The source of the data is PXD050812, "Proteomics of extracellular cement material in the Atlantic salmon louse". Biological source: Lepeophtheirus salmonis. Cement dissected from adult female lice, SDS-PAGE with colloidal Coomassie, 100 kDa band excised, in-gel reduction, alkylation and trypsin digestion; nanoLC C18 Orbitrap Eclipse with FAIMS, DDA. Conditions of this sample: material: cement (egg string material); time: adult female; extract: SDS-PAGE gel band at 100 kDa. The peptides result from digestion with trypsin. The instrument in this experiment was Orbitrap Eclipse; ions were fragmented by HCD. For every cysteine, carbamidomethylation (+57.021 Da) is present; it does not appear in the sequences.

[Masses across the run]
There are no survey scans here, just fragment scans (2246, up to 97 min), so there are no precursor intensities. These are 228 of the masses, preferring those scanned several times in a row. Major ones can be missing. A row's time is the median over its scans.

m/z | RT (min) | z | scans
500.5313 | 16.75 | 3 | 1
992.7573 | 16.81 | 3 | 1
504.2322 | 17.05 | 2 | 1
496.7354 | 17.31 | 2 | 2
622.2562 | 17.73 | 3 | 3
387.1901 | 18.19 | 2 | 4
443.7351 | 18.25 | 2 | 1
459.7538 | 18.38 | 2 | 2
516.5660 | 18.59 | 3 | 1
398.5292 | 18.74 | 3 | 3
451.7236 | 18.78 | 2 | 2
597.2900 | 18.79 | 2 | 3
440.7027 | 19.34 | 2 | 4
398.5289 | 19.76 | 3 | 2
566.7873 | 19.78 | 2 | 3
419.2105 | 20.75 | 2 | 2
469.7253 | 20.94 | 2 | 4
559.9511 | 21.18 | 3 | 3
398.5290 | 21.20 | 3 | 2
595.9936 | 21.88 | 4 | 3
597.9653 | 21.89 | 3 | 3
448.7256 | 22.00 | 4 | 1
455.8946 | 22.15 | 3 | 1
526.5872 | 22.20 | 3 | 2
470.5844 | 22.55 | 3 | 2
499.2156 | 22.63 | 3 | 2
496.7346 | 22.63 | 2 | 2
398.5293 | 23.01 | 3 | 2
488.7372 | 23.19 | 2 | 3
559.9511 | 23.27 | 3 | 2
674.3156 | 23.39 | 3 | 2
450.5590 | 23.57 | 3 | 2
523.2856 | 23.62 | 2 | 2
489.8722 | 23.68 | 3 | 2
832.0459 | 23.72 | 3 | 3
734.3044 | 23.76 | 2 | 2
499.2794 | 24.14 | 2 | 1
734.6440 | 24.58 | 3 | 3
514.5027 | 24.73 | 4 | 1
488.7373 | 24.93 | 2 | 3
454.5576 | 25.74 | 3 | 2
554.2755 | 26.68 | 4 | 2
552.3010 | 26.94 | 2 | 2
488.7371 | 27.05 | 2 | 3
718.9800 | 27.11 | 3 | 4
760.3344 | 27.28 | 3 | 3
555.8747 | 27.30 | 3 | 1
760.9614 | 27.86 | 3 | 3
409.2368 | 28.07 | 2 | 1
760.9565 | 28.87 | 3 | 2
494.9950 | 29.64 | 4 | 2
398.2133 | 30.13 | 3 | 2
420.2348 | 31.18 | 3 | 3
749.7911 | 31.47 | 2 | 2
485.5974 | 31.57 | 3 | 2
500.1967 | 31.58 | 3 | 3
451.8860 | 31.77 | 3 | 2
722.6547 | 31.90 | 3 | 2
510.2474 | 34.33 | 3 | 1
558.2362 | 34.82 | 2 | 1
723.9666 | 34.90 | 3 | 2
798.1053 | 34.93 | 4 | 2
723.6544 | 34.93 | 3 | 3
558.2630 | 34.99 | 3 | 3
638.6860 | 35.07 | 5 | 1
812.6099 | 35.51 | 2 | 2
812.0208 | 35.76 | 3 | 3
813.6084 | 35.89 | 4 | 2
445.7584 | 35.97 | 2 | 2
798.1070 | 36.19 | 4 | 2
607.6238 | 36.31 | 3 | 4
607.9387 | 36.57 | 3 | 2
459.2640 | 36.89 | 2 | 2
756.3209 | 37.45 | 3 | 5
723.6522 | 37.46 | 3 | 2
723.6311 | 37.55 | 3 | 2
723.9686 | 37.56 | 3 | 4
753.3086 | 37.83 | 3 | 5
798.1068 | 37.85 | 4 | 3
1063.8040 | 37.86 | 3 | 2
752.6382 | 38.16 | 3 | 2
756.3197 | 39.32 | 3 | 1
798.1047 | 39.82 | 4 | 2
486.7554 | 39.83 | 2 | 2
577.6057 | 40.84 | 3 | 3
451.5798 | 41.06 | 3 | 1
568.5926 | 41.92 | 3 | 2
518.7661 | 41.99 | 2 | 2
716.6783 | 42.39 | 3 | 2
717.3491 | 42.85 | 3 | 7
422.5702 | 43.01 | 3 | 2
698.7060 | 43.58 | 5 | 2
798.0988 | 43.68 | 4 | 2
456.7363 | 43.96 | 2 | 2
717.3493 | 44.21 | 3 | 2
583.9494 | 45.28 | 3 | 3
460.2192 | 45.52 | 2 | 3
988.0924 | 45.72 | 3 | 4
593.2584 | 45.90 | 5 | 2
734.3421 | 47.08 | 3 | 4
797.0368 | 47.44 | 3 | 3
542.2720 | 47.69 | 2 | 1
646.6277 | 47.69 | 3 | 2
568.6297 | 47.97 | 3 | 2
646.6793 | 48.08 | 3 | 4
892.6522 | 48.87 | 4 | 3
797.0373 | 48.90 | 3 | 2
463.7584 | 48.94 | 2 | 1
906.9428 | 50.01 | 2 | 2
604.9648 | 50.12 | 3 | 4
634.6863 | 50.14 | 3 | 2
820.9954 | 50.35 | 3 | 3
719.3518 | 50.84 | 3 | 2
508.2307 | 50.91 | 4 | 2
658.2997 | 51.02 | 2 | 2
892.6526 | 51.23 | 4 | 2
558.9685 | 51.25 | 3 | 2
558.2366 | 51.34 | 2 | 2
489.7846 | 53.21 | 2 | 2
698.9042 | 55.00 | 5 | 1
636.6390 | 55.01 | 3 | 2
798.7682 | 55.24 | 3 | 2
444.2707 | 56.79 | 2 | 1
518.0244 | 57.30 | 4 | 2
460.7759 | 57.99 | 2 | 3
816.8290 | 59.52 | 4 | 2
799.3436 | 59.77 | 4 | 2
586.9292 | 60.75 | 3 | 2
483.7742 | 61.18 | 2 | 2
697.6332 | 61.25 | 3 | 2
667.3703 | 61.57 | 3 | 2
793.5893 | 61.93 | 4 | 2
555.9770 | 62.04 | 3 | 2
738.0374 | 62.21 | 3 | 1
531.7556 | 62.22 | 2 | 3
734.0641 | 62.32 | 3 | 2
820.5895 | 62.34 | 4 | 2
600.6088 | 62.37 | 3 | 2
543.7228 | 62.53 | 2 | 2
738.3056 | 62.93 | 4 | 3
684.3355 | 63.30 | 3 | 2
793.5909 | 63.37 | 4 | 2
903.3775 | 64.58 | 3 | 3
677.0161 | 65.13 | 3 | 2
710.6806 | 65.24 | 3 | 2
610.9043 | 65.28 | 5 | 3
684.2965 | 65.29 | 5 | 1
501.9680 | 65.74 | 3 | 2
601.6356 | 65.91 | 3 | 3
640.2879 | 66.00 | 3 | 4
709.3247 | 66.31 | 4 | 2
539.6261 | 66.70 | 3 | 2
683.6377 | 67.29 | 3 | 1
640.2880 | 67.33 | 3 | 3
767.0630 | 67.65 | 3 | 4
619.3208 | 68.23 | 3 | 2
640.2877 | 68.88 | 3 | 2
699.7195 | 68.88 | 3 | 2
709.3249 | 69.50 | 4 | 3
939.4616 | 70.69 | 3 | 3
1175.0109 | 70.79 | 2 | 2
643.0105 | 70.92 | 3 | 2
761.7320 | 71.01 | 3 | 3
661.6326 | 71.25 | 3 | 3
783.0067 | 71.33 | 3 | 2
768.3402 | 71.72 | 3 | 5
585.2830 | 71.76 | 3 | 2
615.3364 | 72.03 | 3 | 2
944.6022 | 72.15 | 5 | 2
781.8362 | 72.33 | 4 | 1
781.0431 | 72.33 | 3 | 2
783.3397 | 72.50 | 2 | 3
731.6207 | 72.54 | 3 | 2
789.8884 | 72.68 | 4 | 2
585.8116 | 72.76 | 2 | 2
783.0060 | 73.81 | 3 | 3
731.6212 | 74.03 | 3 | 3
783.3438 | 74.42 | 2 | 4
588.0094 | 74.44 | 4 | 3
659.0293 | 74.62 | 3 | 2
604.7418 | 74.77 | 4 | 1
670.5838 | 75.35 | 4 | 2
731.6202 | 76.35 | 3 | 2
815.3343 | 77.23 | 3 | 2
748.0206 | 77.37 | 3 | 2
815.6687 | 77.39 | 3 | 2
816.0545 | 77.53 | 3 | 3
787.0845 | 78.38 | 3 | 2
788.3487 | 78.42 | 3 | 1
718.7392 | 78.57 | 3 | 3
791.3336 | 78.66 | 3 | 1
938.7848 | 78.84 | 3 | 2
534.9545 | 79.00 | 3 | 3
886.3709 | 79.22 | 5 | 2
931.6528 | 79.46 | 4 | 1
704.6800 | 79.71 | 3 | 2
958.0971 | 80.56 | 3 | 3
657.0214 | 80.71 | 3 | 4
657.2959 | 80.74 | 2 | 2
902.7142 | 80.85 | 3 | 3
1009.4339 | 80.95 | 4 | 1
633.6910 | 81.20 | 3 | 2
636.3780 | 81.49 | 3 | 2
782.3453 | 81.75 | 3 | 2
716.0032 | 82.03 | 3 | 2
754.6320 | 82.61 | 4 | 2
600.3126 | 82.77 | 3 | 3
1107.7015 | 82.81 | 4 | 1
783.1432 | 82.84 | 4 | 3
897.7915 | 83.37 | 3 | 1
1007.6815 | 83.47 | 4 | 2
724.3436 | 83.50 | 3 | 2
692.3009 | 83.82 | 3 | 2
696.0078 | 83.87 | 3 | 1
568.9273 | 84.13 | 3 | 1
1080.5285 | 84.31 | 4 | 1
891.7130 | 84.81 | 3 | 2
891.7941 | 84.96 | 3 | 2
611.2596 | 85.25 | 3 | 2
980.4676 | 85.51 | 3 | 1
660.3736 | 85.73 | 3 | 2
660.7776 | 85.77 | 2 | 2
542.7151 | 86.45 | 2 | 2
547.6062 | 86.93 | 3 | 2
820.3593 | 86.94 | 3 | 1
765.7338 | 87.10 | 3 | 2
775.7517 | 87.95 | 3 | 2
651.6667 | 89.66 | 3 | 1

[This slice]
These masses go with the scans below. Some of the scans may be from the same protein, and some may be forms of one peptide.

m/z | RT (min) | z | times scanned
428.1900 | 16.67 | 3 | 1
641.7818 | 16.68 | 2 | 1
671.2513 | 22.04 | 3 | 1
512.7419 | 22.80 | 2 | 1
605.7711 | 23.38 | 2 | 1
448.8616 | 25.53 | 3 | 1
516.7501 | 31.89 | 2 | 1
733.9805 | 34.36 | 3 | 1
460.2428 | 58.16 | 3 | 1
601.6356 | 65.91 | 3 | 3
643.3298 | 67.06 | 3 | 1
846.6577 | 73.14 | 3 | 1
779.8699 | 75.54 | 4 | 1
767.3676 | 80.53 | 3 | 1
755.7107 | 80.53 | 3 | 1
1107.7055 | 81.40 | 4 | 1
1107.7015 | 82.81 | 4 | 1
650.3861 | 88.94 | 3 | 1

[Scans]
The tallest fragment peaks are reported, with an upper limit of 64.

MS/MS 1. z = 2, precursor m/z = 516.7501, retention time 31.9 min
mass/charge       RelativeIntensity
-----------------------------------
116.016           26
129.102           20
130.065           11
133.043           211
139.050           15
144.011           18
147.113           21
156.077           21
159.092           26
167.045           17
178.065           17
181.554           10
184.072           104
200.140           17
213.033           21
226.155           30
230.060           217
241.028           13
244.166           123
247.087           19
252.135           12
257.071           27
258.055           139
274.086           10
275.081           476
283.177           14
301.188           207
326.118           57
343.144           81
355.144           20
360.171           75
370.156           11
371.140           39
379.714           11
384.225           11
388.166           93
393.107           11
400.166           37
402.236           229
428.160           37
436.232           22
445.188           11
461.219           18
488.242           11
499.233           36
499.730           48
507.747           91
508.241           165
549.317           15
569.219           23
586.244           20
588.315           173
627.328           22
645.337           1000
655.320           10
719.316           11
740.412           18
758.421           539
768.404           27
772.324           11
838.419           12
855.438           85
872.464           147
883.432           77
Sequence: CNIGWTGPK
Estimated confidence: 99%
Other contenders: none found
Explained peaks: y1-H2O at 129.102, a1 at 133.043, y1 at 147.113, imm(W) at 159.092, y2-H2O at 226.155, y2 at 244.166, a2 at 247.087, b2-H2O at 257.071, b2-NH3 at 258.055, b2 at 275.081, y3-H2O at 283.177, y3 at 301.188, a3 at 360.171, b3-H2O at 370.156, b3-NH3 at 371.140, y7^2 at 379.714, y4-H2O at 384.225, b3 at 388.166, y4 at 402.236, b4-NH3 at 428.160, b4 at 445.188, prec-H2O^2 at 507.747, prec-NH3^2 at 508.241, y5 at 588.315, y6-H2O at 627.328, y6 at 645.337, y7-H2O at 740.412, y7 at 758.421, y8-NH3 at 855.438, y8 at 872.464

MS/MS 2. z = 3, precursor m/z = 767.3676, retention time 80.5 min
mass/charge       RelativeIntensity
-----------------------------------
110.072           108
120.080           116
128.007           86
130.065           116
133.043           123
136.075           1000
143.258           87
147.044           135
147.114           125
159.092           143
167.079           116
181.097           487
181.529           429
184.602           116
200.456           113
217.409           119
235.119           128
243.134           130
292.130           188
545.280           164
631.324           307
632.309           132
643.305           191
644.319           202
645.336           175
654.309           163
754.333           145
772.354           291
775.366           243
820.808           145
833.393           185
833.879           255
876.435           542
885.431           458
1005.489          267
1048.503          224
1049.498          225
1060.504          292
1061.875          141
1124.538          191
Sequence: YQEQPHLIDQYLEGYFEK
Estimated confidence: 90%
Other contenders: none found
Explained peaks: imm(H) at 110.072, imm(F) at 120.080, imm(Y) at 136.075, y1 at 147.114, internal PH at 235.119, internal LE at 243.134, b2 at 292.130, y5 at 643.305, y6-H2O at 754.333, y6 at 772.354, y14^2 at 876.435, y7 at 885.431, y8 at 1048.503, y8 iso1 at 1049.498, y17-NH3^2 at 1060.504, b9 at 1124.538

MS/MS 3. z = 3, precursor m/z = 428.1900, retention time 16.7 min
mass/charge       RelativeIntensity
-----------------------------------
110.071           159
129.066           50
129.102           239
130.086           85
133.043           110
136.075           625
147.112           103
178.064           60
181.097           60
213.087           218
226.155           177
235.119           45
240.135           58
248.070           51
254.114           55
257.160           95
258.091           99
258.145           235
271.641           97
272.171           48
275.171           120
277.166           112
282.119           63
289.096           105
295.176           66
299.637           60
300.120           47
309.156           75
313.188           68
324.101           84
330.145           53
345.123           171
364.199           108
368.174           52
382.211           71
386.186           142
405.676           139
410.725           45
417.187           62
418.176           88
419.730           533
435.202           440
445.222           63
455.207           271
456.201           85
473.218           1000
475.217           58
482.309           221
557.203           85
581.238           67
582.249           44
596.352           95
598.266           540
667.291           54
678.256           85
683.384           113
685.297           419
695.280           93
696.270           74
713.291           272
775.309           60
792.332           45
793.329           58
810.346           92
Sequence: KPCSPDYCQK
Estimated confidence: 99%
Other contenders: none found
Explained peaks: y1-H2O at 129.102, y1-NH3 at 130.086, imm(C(cam)) at 133.043, imm(Y) at 136.075, y1 at 147.112, internal PD at 213.087, b2 at 226.155, internal CS at 248.070, y2-H2O at 257.160, internal PC at 258.091, y2-NH3 at 258.145, y2 at 275.171, internal CQ at 289.096, y4^2 at 299.637, internal SPD at 300.120, internal YC at 324.101, internal PCS at 345.123, b3-H2O at 368.174, b3 at 386.186, y6^2 at 405.676, y3-NH3 at 418.176, y3 at 435.202, a4 at 445.222, b4-H2O at 455.207, b4 at 473.218, internal PCSPD at 557.203, y4-NH3 at 581.238, y4 at 598.266, b6-H2O at 667.291, b6 at 685.297, y5-H2O at 695.280, y5-NH3 at 696.270, y5 at 713.291, y6-H2O at 792.332, y6 at 810.346

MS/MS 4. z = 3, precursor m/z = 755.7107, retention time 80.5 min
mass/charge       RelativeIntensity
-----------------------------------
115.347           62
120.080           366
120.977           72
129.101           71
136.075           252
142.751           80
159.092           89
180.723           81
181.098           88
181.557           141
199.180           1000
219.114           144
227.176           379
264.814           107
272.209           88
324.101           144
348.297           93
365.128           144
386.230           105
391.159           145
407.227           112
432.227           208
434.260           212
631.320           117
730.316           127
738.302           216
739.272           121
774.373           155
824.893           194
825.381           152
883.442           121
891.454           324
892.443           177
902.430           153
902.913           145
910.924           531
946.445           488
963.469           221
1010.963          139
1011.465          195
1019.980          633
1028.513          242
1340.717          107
Sequence: IIFAGDTYENLHGWVDSSLK
Estimated confidence: 90%
Other contenders: none found
Explained peaks: imm(F) at 120.080, y1-H2O at 129.101, imm(Y) at 136.075, imm(W) at 159.092, a2 at 199.180, internal FA at 219.114, b2 at 227.176, internal FAGD at 391.159, y4 at 434.260, y6-NH3 at 631.320, y13^2 at 774.373, y14^2 at 824.893, y8 at 891.454, y16^2 at 910.924, y17^2 at 946.445, y18-H2O^2 at 1010.963, y18-NH3^2 at 1011.465, y18^2 at 1019.980, y9 at 1028.513

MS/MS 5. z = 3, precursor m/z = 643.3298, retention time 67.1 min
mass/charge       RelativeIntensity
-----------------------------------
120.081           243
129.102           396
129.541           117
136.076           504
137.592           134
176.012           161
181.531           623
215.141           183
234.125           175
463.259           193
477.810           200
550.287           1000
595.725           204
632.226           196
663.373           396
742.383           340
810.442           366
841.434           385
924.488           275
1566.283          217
Sequence: AKDLNAEVYNFLSTSGAK
Estimated confidence: 90%
Other contenders: none found
Explained peaks: imm(F) at 120.081, y1-H2O at 129.102, imm(Y) at 136.076, y5 at 463.259, y6 at 550.287, y7 at 663.373, b7 at 742.383, y8 at 810.442, y9 at 924.488

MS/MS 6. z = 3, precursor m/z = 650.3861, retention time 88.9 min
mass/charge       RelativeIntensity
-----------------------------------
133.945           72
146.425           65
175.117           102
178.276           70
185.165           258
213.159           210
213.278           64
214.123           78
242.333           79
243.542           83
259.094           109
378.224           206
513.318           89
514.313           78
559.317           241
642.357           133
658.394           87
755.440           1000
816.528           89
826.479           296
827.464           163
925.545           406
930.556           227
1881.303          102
Sequence: VLAAAIDIASVVAPVGVIDR
Estimated confidence: 90%
Other contenders: none found
Explained peaks: y1 at 175.117, a2 at 185.165, b2 at 213.159, y7^2 at 378.224, y5 at 559.317, y6 at 658.394, y7 at 755.440, y8 at 826.479, b10 at 925.545

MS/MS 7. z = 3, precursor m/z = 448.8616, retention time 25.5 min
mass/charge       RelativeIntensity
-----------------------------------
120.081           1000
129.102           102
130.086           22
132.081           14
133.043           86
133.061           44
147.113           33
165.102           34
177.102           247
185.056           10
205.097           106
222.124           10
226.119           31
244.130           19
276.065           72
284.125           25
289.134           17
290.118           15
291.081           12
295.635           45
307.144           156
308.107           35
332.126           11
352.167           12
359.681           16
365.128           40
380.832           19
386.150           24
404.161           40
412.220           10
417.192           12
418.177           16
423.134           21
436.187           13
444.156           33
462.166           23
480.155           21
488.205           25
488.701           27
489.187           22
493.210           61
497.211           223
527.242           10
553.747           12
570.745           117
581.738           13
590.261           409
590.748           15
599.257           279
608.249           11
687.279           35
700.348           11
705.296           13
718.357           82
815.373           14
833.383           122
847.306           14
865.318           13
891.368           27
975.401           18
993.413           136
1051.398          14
Sequence: FGFCDKPGECK
Estimated confidence: 99%
Other contenders: none found
Explained peaks: imm(F) at 120.081, y1-H2O at 129.102, y1-NH3 at 130.086, imm(C(cam)) at 133.043, y1 at 147.113, a2 at 177.102, b2 at 205.097, internal DK at 244.130, internal CD at 276.065, internal PGE at 284.125, y2-H2O at 289.134, y2-NH3 at 290.118, y5^2 at 295.635, y2 at 307.144, internal FC at 308.107, b3 at 352.167, y6^2 at 359.681, internal GFC at 365.128, y9^3 at 380.832, internal CDK at 404.161, internal KPGE at 412.220, y7^2 at 417.192, y3-H2O at 418.177, internal FCD at 423.134, y3 at 436.187, internal PGEC at 444.156, internal GFCD at 480.155, y8-H2O^2 at 488.205, y8-NH3^2 at 488.701, y4 at 493.210, y8^2 at 497.211, y9^2 at 570.745, y5 at 590.261, y10-NH3^2 at 590.748, y10^2 at 599.257, y6-H2O at 700.348, y6 at 718.357, y7-H2O at 815.373, y7 at 833.383, y8-H2O at 975.401, y8 at 993.413

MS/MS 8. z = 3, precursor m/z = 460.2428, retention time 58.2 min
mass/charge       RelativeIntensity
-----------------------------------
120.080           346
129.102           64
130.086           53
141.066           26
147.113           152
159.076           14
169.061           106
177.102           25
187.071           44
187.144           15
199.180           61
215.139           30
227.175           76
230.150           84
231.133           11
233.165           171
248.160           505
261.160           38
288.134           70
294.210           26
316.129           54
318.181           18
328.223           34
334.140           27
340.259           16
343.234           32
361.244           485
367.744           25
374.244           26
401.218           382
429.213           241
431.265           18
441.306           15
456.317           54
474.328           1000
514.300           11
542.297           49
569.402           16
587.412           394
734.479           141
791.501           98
Sequence: WEILMARSSASK
Estimated confidence: 75%
Other contenders: another sequence or form (25%)
Explained peaks: y1-H2O at 129.102, y1-NH3 at 130.086, y1 at 147.113, a2 at 288.134, b2 at 316.129, a3 at 401.218, b3 at 429.213, a4 at 514.300, b4 at 542.297
Likely co-fragmented peptide: EGFILLTK (2+, m/z 460.78): b2 at 187.071, y2 at 248.160, b3 at 334.140, y3 at 361.244, y4 at 474.328, y5 at 587.412, y6 at 734.479, y7 at 791.501

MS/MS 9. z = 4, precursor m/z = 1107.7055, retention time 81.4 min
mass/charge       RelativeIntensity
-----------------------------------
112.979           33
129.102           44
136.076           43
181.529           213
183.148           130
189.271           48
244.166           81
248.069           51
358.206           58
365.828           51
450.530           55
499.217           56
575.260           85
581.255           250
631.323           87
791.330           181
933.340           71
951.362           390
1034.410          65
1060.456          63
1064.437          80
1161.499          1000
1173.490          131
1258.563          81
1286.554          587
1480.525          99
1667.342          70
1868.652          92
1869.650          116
Sequence: KPGCVNGECNGIPFGCVCNDGWDGDLCDIPICSEGCNPK
Estimated confidence: 60%
Other contenders: another sequence or form (40%)
Explained peaks: y1-H2O at 129.102, y2 at 244.166, internal CS at 248.069, y3 at 358.206, y5 at 575.260, y10^2 at 581.255, y7 at 791.330, y8-H2O at 933.340, y8 at 951.362, y9 at 1064.437, y10 at 1161.499, b11 at 1173.490, a12 at 1258.563, b12 at 1286.554

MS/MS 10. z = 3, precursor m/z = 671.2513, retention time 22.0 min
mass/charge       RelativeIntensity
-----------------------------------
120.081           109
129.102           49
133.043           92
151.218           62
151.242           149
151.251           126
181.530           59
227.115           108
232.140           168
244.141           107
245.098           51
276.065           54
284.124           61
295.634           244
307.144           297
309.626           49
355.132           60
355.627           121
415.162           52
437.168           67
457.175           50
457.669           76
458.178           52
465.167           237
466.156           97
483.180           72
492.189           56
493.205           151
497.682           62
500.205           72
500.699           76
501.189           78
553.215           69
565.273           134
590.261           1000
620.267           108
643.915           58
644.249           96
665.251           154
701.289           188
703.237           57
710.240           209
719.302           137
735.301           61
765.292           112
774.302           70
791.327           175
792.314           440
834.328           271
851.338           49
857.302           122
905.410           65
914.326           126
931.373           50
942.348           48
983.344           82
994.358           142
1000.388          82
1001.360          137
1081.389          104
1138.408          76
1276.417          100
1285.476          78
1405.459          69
Sequence: QGCHPM[Oxidation]FGSCDEPGECK
Estimated confidence: 98%
Other contenders: none found
Explained peaks: imm(F) at 120.081, y1-H2O at 129.102, imm(C(cam)) at 133.043, internal CD at 276.065, internal EPG at 284.124, y5^2 at 295.634, y2 at 307.144, b6-H2O^2 at 355.132, b6-NH3^2 at 355.627, b8-H2O^2 at 457.175, b8-NH3^2 at 457.669, b4-H2O at 465.167, b4-NH3 at 466.156, b4 at 483.180, y4 at 493.205, y8^2 at 497.682, b9-H2O^2 at 500.699, b9-NH3^2 at 501.189, y5 at 590.261, prec-H2O^3 at 665.251, y6-H2O at 701.289, b12-NH3^2 at 703.237, b6-NH3 at 710.240, y6 at 719.302, y13^2 at 765.292, y7 at 834.328, b7-NH3 at 857.302, b8-NH3 at 914.326, y16^2 at 942.348, y8 at 994.358, b9-H2O at 1000.388, b9-NH3 at 1001.360, y9 at 1081.389, y10 at 1138.408, b11-NH3 at 1276.417, y11 at 1285.476, b12-NH3 at 1405.459

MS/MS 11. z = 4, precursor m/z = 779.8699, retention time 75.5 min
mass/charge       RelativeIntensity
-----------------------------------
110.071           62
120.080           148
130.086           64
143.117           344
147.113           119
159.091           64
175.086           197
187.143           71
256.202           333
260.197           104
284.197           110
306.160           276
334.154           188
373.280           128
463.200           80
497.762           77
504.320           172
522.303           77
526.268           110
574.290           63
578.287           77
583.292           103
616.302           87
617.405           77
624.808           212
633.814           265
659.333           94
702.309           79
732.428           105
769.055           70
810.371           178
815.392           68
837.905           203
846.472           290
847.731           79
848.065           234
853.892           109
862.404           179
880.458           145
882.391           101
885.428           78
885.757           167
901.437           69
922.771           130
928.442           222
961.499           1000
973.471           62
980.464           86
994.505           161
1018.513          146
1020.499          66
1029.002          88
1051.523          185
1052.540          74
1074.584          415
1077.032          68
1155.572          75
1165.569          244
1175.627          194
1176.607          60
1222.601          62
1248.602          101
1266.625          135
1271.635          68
Sequence: FWEIISDEHGIDPTGTYHGTSDLQLER
Estimated confidence: 90%
Other contenders: none found
Explained peaks: imm(H) at 110.071, imm(F) at 120.080, imm(W) at 159.091, a2 at 306.160, b2 at 334.154, b3 at 463.200, y10^2 at 578.287, y15^2 at 837.905, y23^3 at 847.731, y23^3 iso1 at 848.065, y24^3 at 885.428, y24^3 iso1 at 885.757, y25^3 at 928.442, y8 at 961.499, y18^2 at 980.464, y9 at 1018.513, y10 at 1155.572

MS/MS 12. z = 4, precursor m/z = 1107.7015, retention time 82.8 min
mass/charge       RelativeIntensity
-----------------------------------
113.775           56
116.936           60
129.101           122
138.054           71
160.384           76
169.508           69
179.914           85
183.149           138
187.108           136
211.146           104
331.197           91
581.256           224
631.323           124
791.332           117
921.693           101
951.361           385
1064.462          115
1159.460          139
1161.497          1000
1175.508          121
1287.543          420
Sequence: KPGCVNGECNGIPFGCVCNDGWDGDLCDIPICSEGCNPK
Estimated confidence: 60%
Other contenders: another sequence or form (40%)
Explained peaks: y1-H2O at 129.101, y10^2 at 581.256, y7 at 791.332, y8 at 951.361, y10 at 1161.497

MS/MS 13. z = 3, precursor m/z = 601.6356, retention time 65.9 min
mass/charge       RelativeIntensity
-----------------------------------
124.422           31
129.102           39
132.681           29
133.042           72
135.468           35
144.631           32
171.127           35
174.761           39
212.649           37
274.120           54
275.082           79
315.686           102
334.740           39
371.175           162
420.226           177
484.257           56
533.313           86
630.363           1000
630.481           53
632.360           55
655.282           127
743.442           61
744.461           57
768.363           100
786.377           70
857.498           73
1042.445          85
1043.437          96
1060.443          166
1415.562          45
Sequence: EGWKGDLCNIPICLK
Estimated confidence: 90%
Other contenders: none found
Explained peaks: y1-H2O at 129.102, imm(C(cam)) at 133.042, internal LC at 274.120, internal CN at 275.082, y5^2 at 315.686, internal PIC at 371.175, y3 at 420.226, internal IPIC at 484.257, y4 at 533.313, y5 at 630.363, b6-H2O at 655.282, y6 at 743.442, b7-H2O at 768.363, b7 at 786.377, y7 at 857.498, b9-H2O at 1042.445, b9-NH3 at 1043.437, b9 at 1060.443

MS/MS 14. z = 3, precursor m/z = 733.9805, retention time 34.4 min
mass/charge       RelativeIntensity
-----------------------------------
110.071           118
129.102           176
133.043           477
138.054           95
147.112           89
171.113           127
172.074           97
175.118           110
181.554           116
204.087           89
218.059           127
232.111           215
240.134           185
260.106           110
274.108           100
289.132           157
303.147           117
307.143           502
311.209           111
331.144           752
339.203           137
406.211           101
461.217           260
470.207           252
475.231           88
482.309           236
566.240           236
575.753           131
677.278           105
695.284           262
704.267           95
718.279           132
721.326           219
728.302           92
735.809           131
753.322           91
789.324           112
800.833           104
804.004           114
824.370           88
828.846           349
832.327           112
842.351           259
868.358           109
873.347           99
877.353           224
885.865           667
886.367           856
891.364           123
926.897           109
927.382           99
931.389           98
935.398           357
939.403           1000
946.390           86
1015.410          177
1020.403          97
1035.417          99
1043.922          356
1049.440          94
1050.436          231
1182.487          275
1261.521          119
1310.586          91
Sequence: LGCVNGECKDQPFECVCK
Estimated confidence: 99%
Other contenders: none found
Explained peaks: y1-H2O at 129.102, imm(C(cam)) at 133.043, y1 at 147.112, b2 at 171.113, internal GC at 218.059, internal CV-CO at 232.111, internal CV at 260.106, y2-H2O at 289.132, a3 at 303.147, y2 at 307.143, b3 at 331.144, y3 at 406.211, y7^2 at 470.207, y4 at 566.240, y5-H2O at 677.278, y5 at 695.284, prec-NH3^3 at 728.302, y11^2 at 735.809, b13^2 at 753.322, y13^2 at 828.846, y6 at 842.351, y14-NH3^2 at 877.353, y14^2 at 885.865, y14^2 iso1 at 886.367, y15^2 at 935.398, y7 at 939.403, y16^2 at 1015.410, y17-NH3^2 at 1035.417, y17^2 at 1043.922, y8-H2O at 1049.440, y8-NH3 at 1050.436, y9 at 1182.487, b11 at 1261.521, y10 at 1310.586

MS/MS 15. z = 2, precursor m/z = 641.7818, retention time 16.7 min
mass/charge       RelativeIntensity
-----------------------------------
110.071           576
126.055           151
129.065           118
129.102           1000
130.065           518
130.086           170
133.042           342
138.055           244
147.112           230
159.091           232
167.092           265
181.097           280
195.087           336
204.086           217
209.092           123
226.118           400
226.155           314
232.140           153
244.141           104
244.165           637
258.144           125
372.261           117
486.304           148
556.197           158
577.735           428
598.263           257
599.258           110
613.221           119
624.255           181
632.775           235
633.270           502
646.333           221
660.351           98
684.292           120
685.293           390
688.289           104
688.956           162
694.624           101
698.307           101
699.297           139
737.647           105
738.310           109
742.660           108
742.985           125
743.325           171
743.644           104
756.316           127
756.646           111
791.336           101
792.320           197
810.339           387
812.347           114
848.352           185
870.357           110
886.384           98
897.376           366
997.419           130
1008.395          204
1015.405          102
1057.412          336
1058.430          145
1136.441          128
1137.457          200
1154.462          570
Same neutral mass as scan 3, at another charge and at about the same time. The peaks in common include that scan's b2, b6, y1, y4 and y6.
Sequence: KPCSPDYCQK
Estimated confidence: 99%
Other contenders: none found
Explained peaks: y1-H2O at 129.102, y1-NH3 at 130.086, imm(C(cam)) at 133.042, y1 at 147.112, b2 at 226.155, y2-NH3 at 258.144, y9^2 at 577.735, y4 at 598.263, prec-H2O^2 at 632.775, prec-NH3^2 at 633.270, b6 at 685.293, y6-H2O at 792.320, y6 at 810.339, b7 at 848.352, y7 at 897.376, b8 at 1008.395, y8 at 1057.412, b9 at 1136.441, y9 at 1154.462

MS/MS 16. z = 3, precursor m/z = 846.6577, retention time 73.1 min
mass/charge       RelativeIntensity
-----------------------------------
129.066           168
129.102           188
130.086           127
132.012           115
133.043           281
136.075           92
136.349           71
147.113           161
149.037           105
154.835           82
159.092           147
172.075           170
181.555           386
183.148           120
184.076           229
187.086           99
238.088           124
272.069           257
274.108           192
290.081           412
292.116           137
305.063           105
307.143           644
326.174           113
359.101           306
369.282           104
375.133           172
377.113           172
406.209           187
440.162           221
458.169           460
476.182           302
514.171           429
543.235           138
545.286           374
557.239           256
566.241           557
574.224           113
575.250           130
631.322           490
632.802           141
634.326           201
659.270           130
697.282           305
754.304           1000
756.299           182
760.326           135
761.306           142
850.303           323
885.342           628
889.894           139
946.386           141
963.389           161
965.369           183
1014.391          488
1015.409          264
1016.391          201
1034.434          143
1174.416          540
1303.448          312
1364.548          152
Sequence: ECSVVCDLANSECEMGMCVCK
Estimated confidence: 99%
Other contenders: none found
Explained peaks: y1-H2O at 129.102, y1-NH3 at 130.086, imm(C(cam)) at 133.043, y1 at 147.113, b2-H2O at 272.069, b2 at 290.081, y2 at 307.143, b3-H2O at 359.101, internal VCD at 375.133, b3 at 377.113, y3 at 406.209, b4-H2O at 458.169, b4 at 476.182, b5-H2O at 557.239, y4 at 566.241, b5 at 575.250, y5 at 697.282, y6 at 754.304, b7 at 850.303, y7 at 885.342, b8 at 963.389, y8 at 1014.391, b9 at 1034.434, y9 at 1174.416, y10 at 1303.448, b12 at 1364.548

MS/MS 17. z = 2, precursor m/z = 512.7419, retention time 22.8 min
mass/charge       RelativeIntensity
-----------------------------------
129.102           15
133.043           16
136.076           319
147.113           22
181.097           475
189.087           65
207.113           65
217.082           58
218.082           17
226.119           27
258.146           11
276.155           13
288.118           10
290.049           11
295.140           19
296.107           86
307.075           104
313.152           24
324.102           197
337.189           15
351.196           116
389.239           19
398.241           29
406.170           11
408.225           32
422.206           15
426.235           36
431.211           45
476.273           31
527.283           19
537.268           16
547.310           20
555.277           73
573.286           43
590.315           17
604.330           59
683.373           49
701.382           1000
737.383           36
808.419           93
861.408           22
Sequence: YCPGASLEK
Estimated confidence: 99%
Other contenders: none found
Explained peaks: y1-H2O at 129.102, imm(C(cam)) at 133.043, imm(Y) at 136.076, y1 at 147.113, internal PGA at 226.119, y2-H2O at 258.146, y2 at 276.155, a2 at 296.107, internal PGAS at 313.152, b2 at 324.102, y7^2 at 351.196, y3 at 389.239, y8-H2O^2 at 422.206, internal PGASL at 426.235, y8^2 at 431.211, y4 at 476.273, y5 at 547.310, internal PGASLE at 555.277, y6 at 604.330, y7-H2O at 683.373, y7 at 701.382, y8 at 861.408

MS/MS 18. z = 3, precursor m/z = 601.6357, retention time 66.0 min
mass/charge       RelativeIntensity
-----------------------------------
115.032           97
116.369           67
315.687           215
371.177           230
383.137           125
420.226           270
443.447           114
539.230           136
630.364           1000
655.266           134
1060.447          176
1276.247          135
The same precursor as scan 13 and at about the same time. Shared peaks include that scan's b9, y3, y5 and y5^2.
Sequence: EGWKGDLCNIPICLK
Estimated confidence: 60%
Other contenders: another sequence or form (40%)
Explained peaks: y5^2 at 315.687, internal PIC at 371.177, y3 at 420.226, y5 at 630.364, b9 at 1060.447

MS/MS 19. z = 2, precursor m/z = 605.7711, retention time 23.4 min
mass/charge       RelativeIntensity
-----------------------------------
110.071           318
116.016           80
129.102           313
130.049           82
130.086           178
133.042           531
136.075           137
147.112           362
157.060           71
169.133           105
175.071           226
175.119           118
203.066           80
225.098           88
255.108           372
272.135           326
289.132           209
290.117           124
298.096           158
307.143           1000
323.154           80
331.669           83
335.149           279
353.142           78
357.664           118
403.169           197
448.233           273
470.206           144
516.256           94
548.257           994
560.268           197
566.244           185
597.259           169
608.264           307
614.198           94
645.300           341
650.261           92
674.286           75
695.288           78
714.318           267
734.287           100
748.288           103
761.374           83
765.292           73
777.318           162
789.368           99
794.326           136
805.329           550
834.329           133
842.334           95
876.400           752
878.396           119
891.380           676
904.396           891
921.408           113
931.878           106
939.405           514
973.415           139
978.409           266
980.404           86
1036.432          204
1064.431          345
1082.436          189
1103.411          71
Sequence: DRPFECVCK
Estimated confidence: 99%
Other contenders: none found
Explained peaks: y1-H2O at 129.102, y1-NH3 at 130.086, imm(C(cam)) at 133.042, y1 at 147.112, b2-NH3 at 255.108, b2 at 272.135, y2-H2O at 289.132, y2-NH3 at 290.117, y2 at 307.143, b5^2 at 323.154, b6^2 at 403.169, y7^2 at 470.206, b4 at 516.256, y8^2 at 548.257, y4 at 566.244, prec-NH3^2 at 597.259, b5 at 645.300, y5 at 695.288, b6 at 805.329, a7 at 876.400, b7 at 904.396, y7 at 939.405, a8 at 1036.432, b8 at 1064.431

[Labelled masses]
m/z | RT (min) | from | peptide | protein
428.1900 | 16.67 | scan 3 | KPCSPDYCQK | EGF-like domain-containing protein (A0A0K2V101)
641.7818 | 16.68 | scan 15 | KPCSPDYCQK | EGF-like domain-containing protein (A0A0K2V101)
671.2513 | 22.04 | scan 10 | QGCHPM[Oxidation]FGSCDEPGECK | EGF-like domain-containing protein (A0A0K2V101)
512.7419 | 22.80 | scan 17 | YCPGASLEK | EGF-like domain-containing protein (A0A0K2V101)
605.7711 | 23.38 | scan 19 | DRPFECVCK | EGF-like domain-containing protein (A0A0K2V101)
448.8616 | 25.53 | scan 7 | FGFCDKPGECK | EGF-like domain-containing protein (A0A0K2V101)
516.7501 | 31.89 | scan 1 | CNIGWTGPK | EGF-like domain-containing protein (A0A0K2V101)
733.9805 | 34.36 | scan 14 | LGCVNGECKDQPFECVCK | EGF-like domain-containing protein (A0A0K2V101)
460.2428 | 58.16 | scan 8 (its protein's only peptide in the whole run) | WEILMARSSASK (uncertain) | Uncharacterized protein (A0A0K2TBB7), if the peptide is right (rests on one peptide)
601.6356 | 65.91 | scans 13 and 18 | EGWKGDLCNIPICLK | EGF-like domain-containing protein (A0A0K2V101)
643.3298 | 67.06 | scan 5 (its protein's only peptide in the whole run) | AKDLNAEVYNFLSTSGAK | Aconitate hydratase, mitochondrial (A0A7R8CAS0) (rests on one peptide)
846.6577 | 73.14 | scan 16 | ECSVVCDLANSECEMGMCVCK | EGF-like domain-containing protein (A0A0K2V101)
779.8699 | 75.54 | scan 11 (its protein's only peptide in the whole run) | FWEIISDEHGIDPTGTYHGTSDLQLER | TUBB (A0A7R8D0N4) (rests on one peptide)
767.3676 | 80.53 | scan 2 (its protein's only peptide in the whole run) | YQEQPHLIDQYLEGYFEK | Tubulin-specific chaperone D (A0A7R8H575) (rests on one peptide)
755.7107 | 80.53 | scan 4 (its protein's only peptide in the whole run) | IIFAGDTYENLHGWVDSSLK | Amine oxidase (A0A7R8CSL5) (rests on one peptide)
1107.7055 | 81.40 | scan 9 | KPGCVNGECNGIPFGCVCNDGWDGDLCDIPICSEGCNPK (uncertain) | EGF-like domain-containing protein (A0A0K2V101), if the peptide is right
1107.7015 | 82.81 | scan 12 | KPGCVNGECNGIPFGCVCNDGWDGDLCDIPICSEGCNPK (uncertain) | EGF-like domain-containing protein (A0A0K2V101), if the peptide is right
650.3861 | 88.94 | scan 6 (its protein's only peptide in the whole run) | VLAAAIDIASVVAPVGVIDR | PepP (A0A7R8CEJ8) (rests on one peptide)

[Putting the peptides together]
- Scans 1, 3, 7, 10, 13, 14, 15, 16, 17 and 19: 9 peptides of EGF-like domain-containing protein (A0A0K2V101). These scans cover residues 188-202, 208-218, 232-252, 267-284, 373-381, 396-421 and 782-800 of its 847 residues. Scans 9, 12 and 18 may belong here too.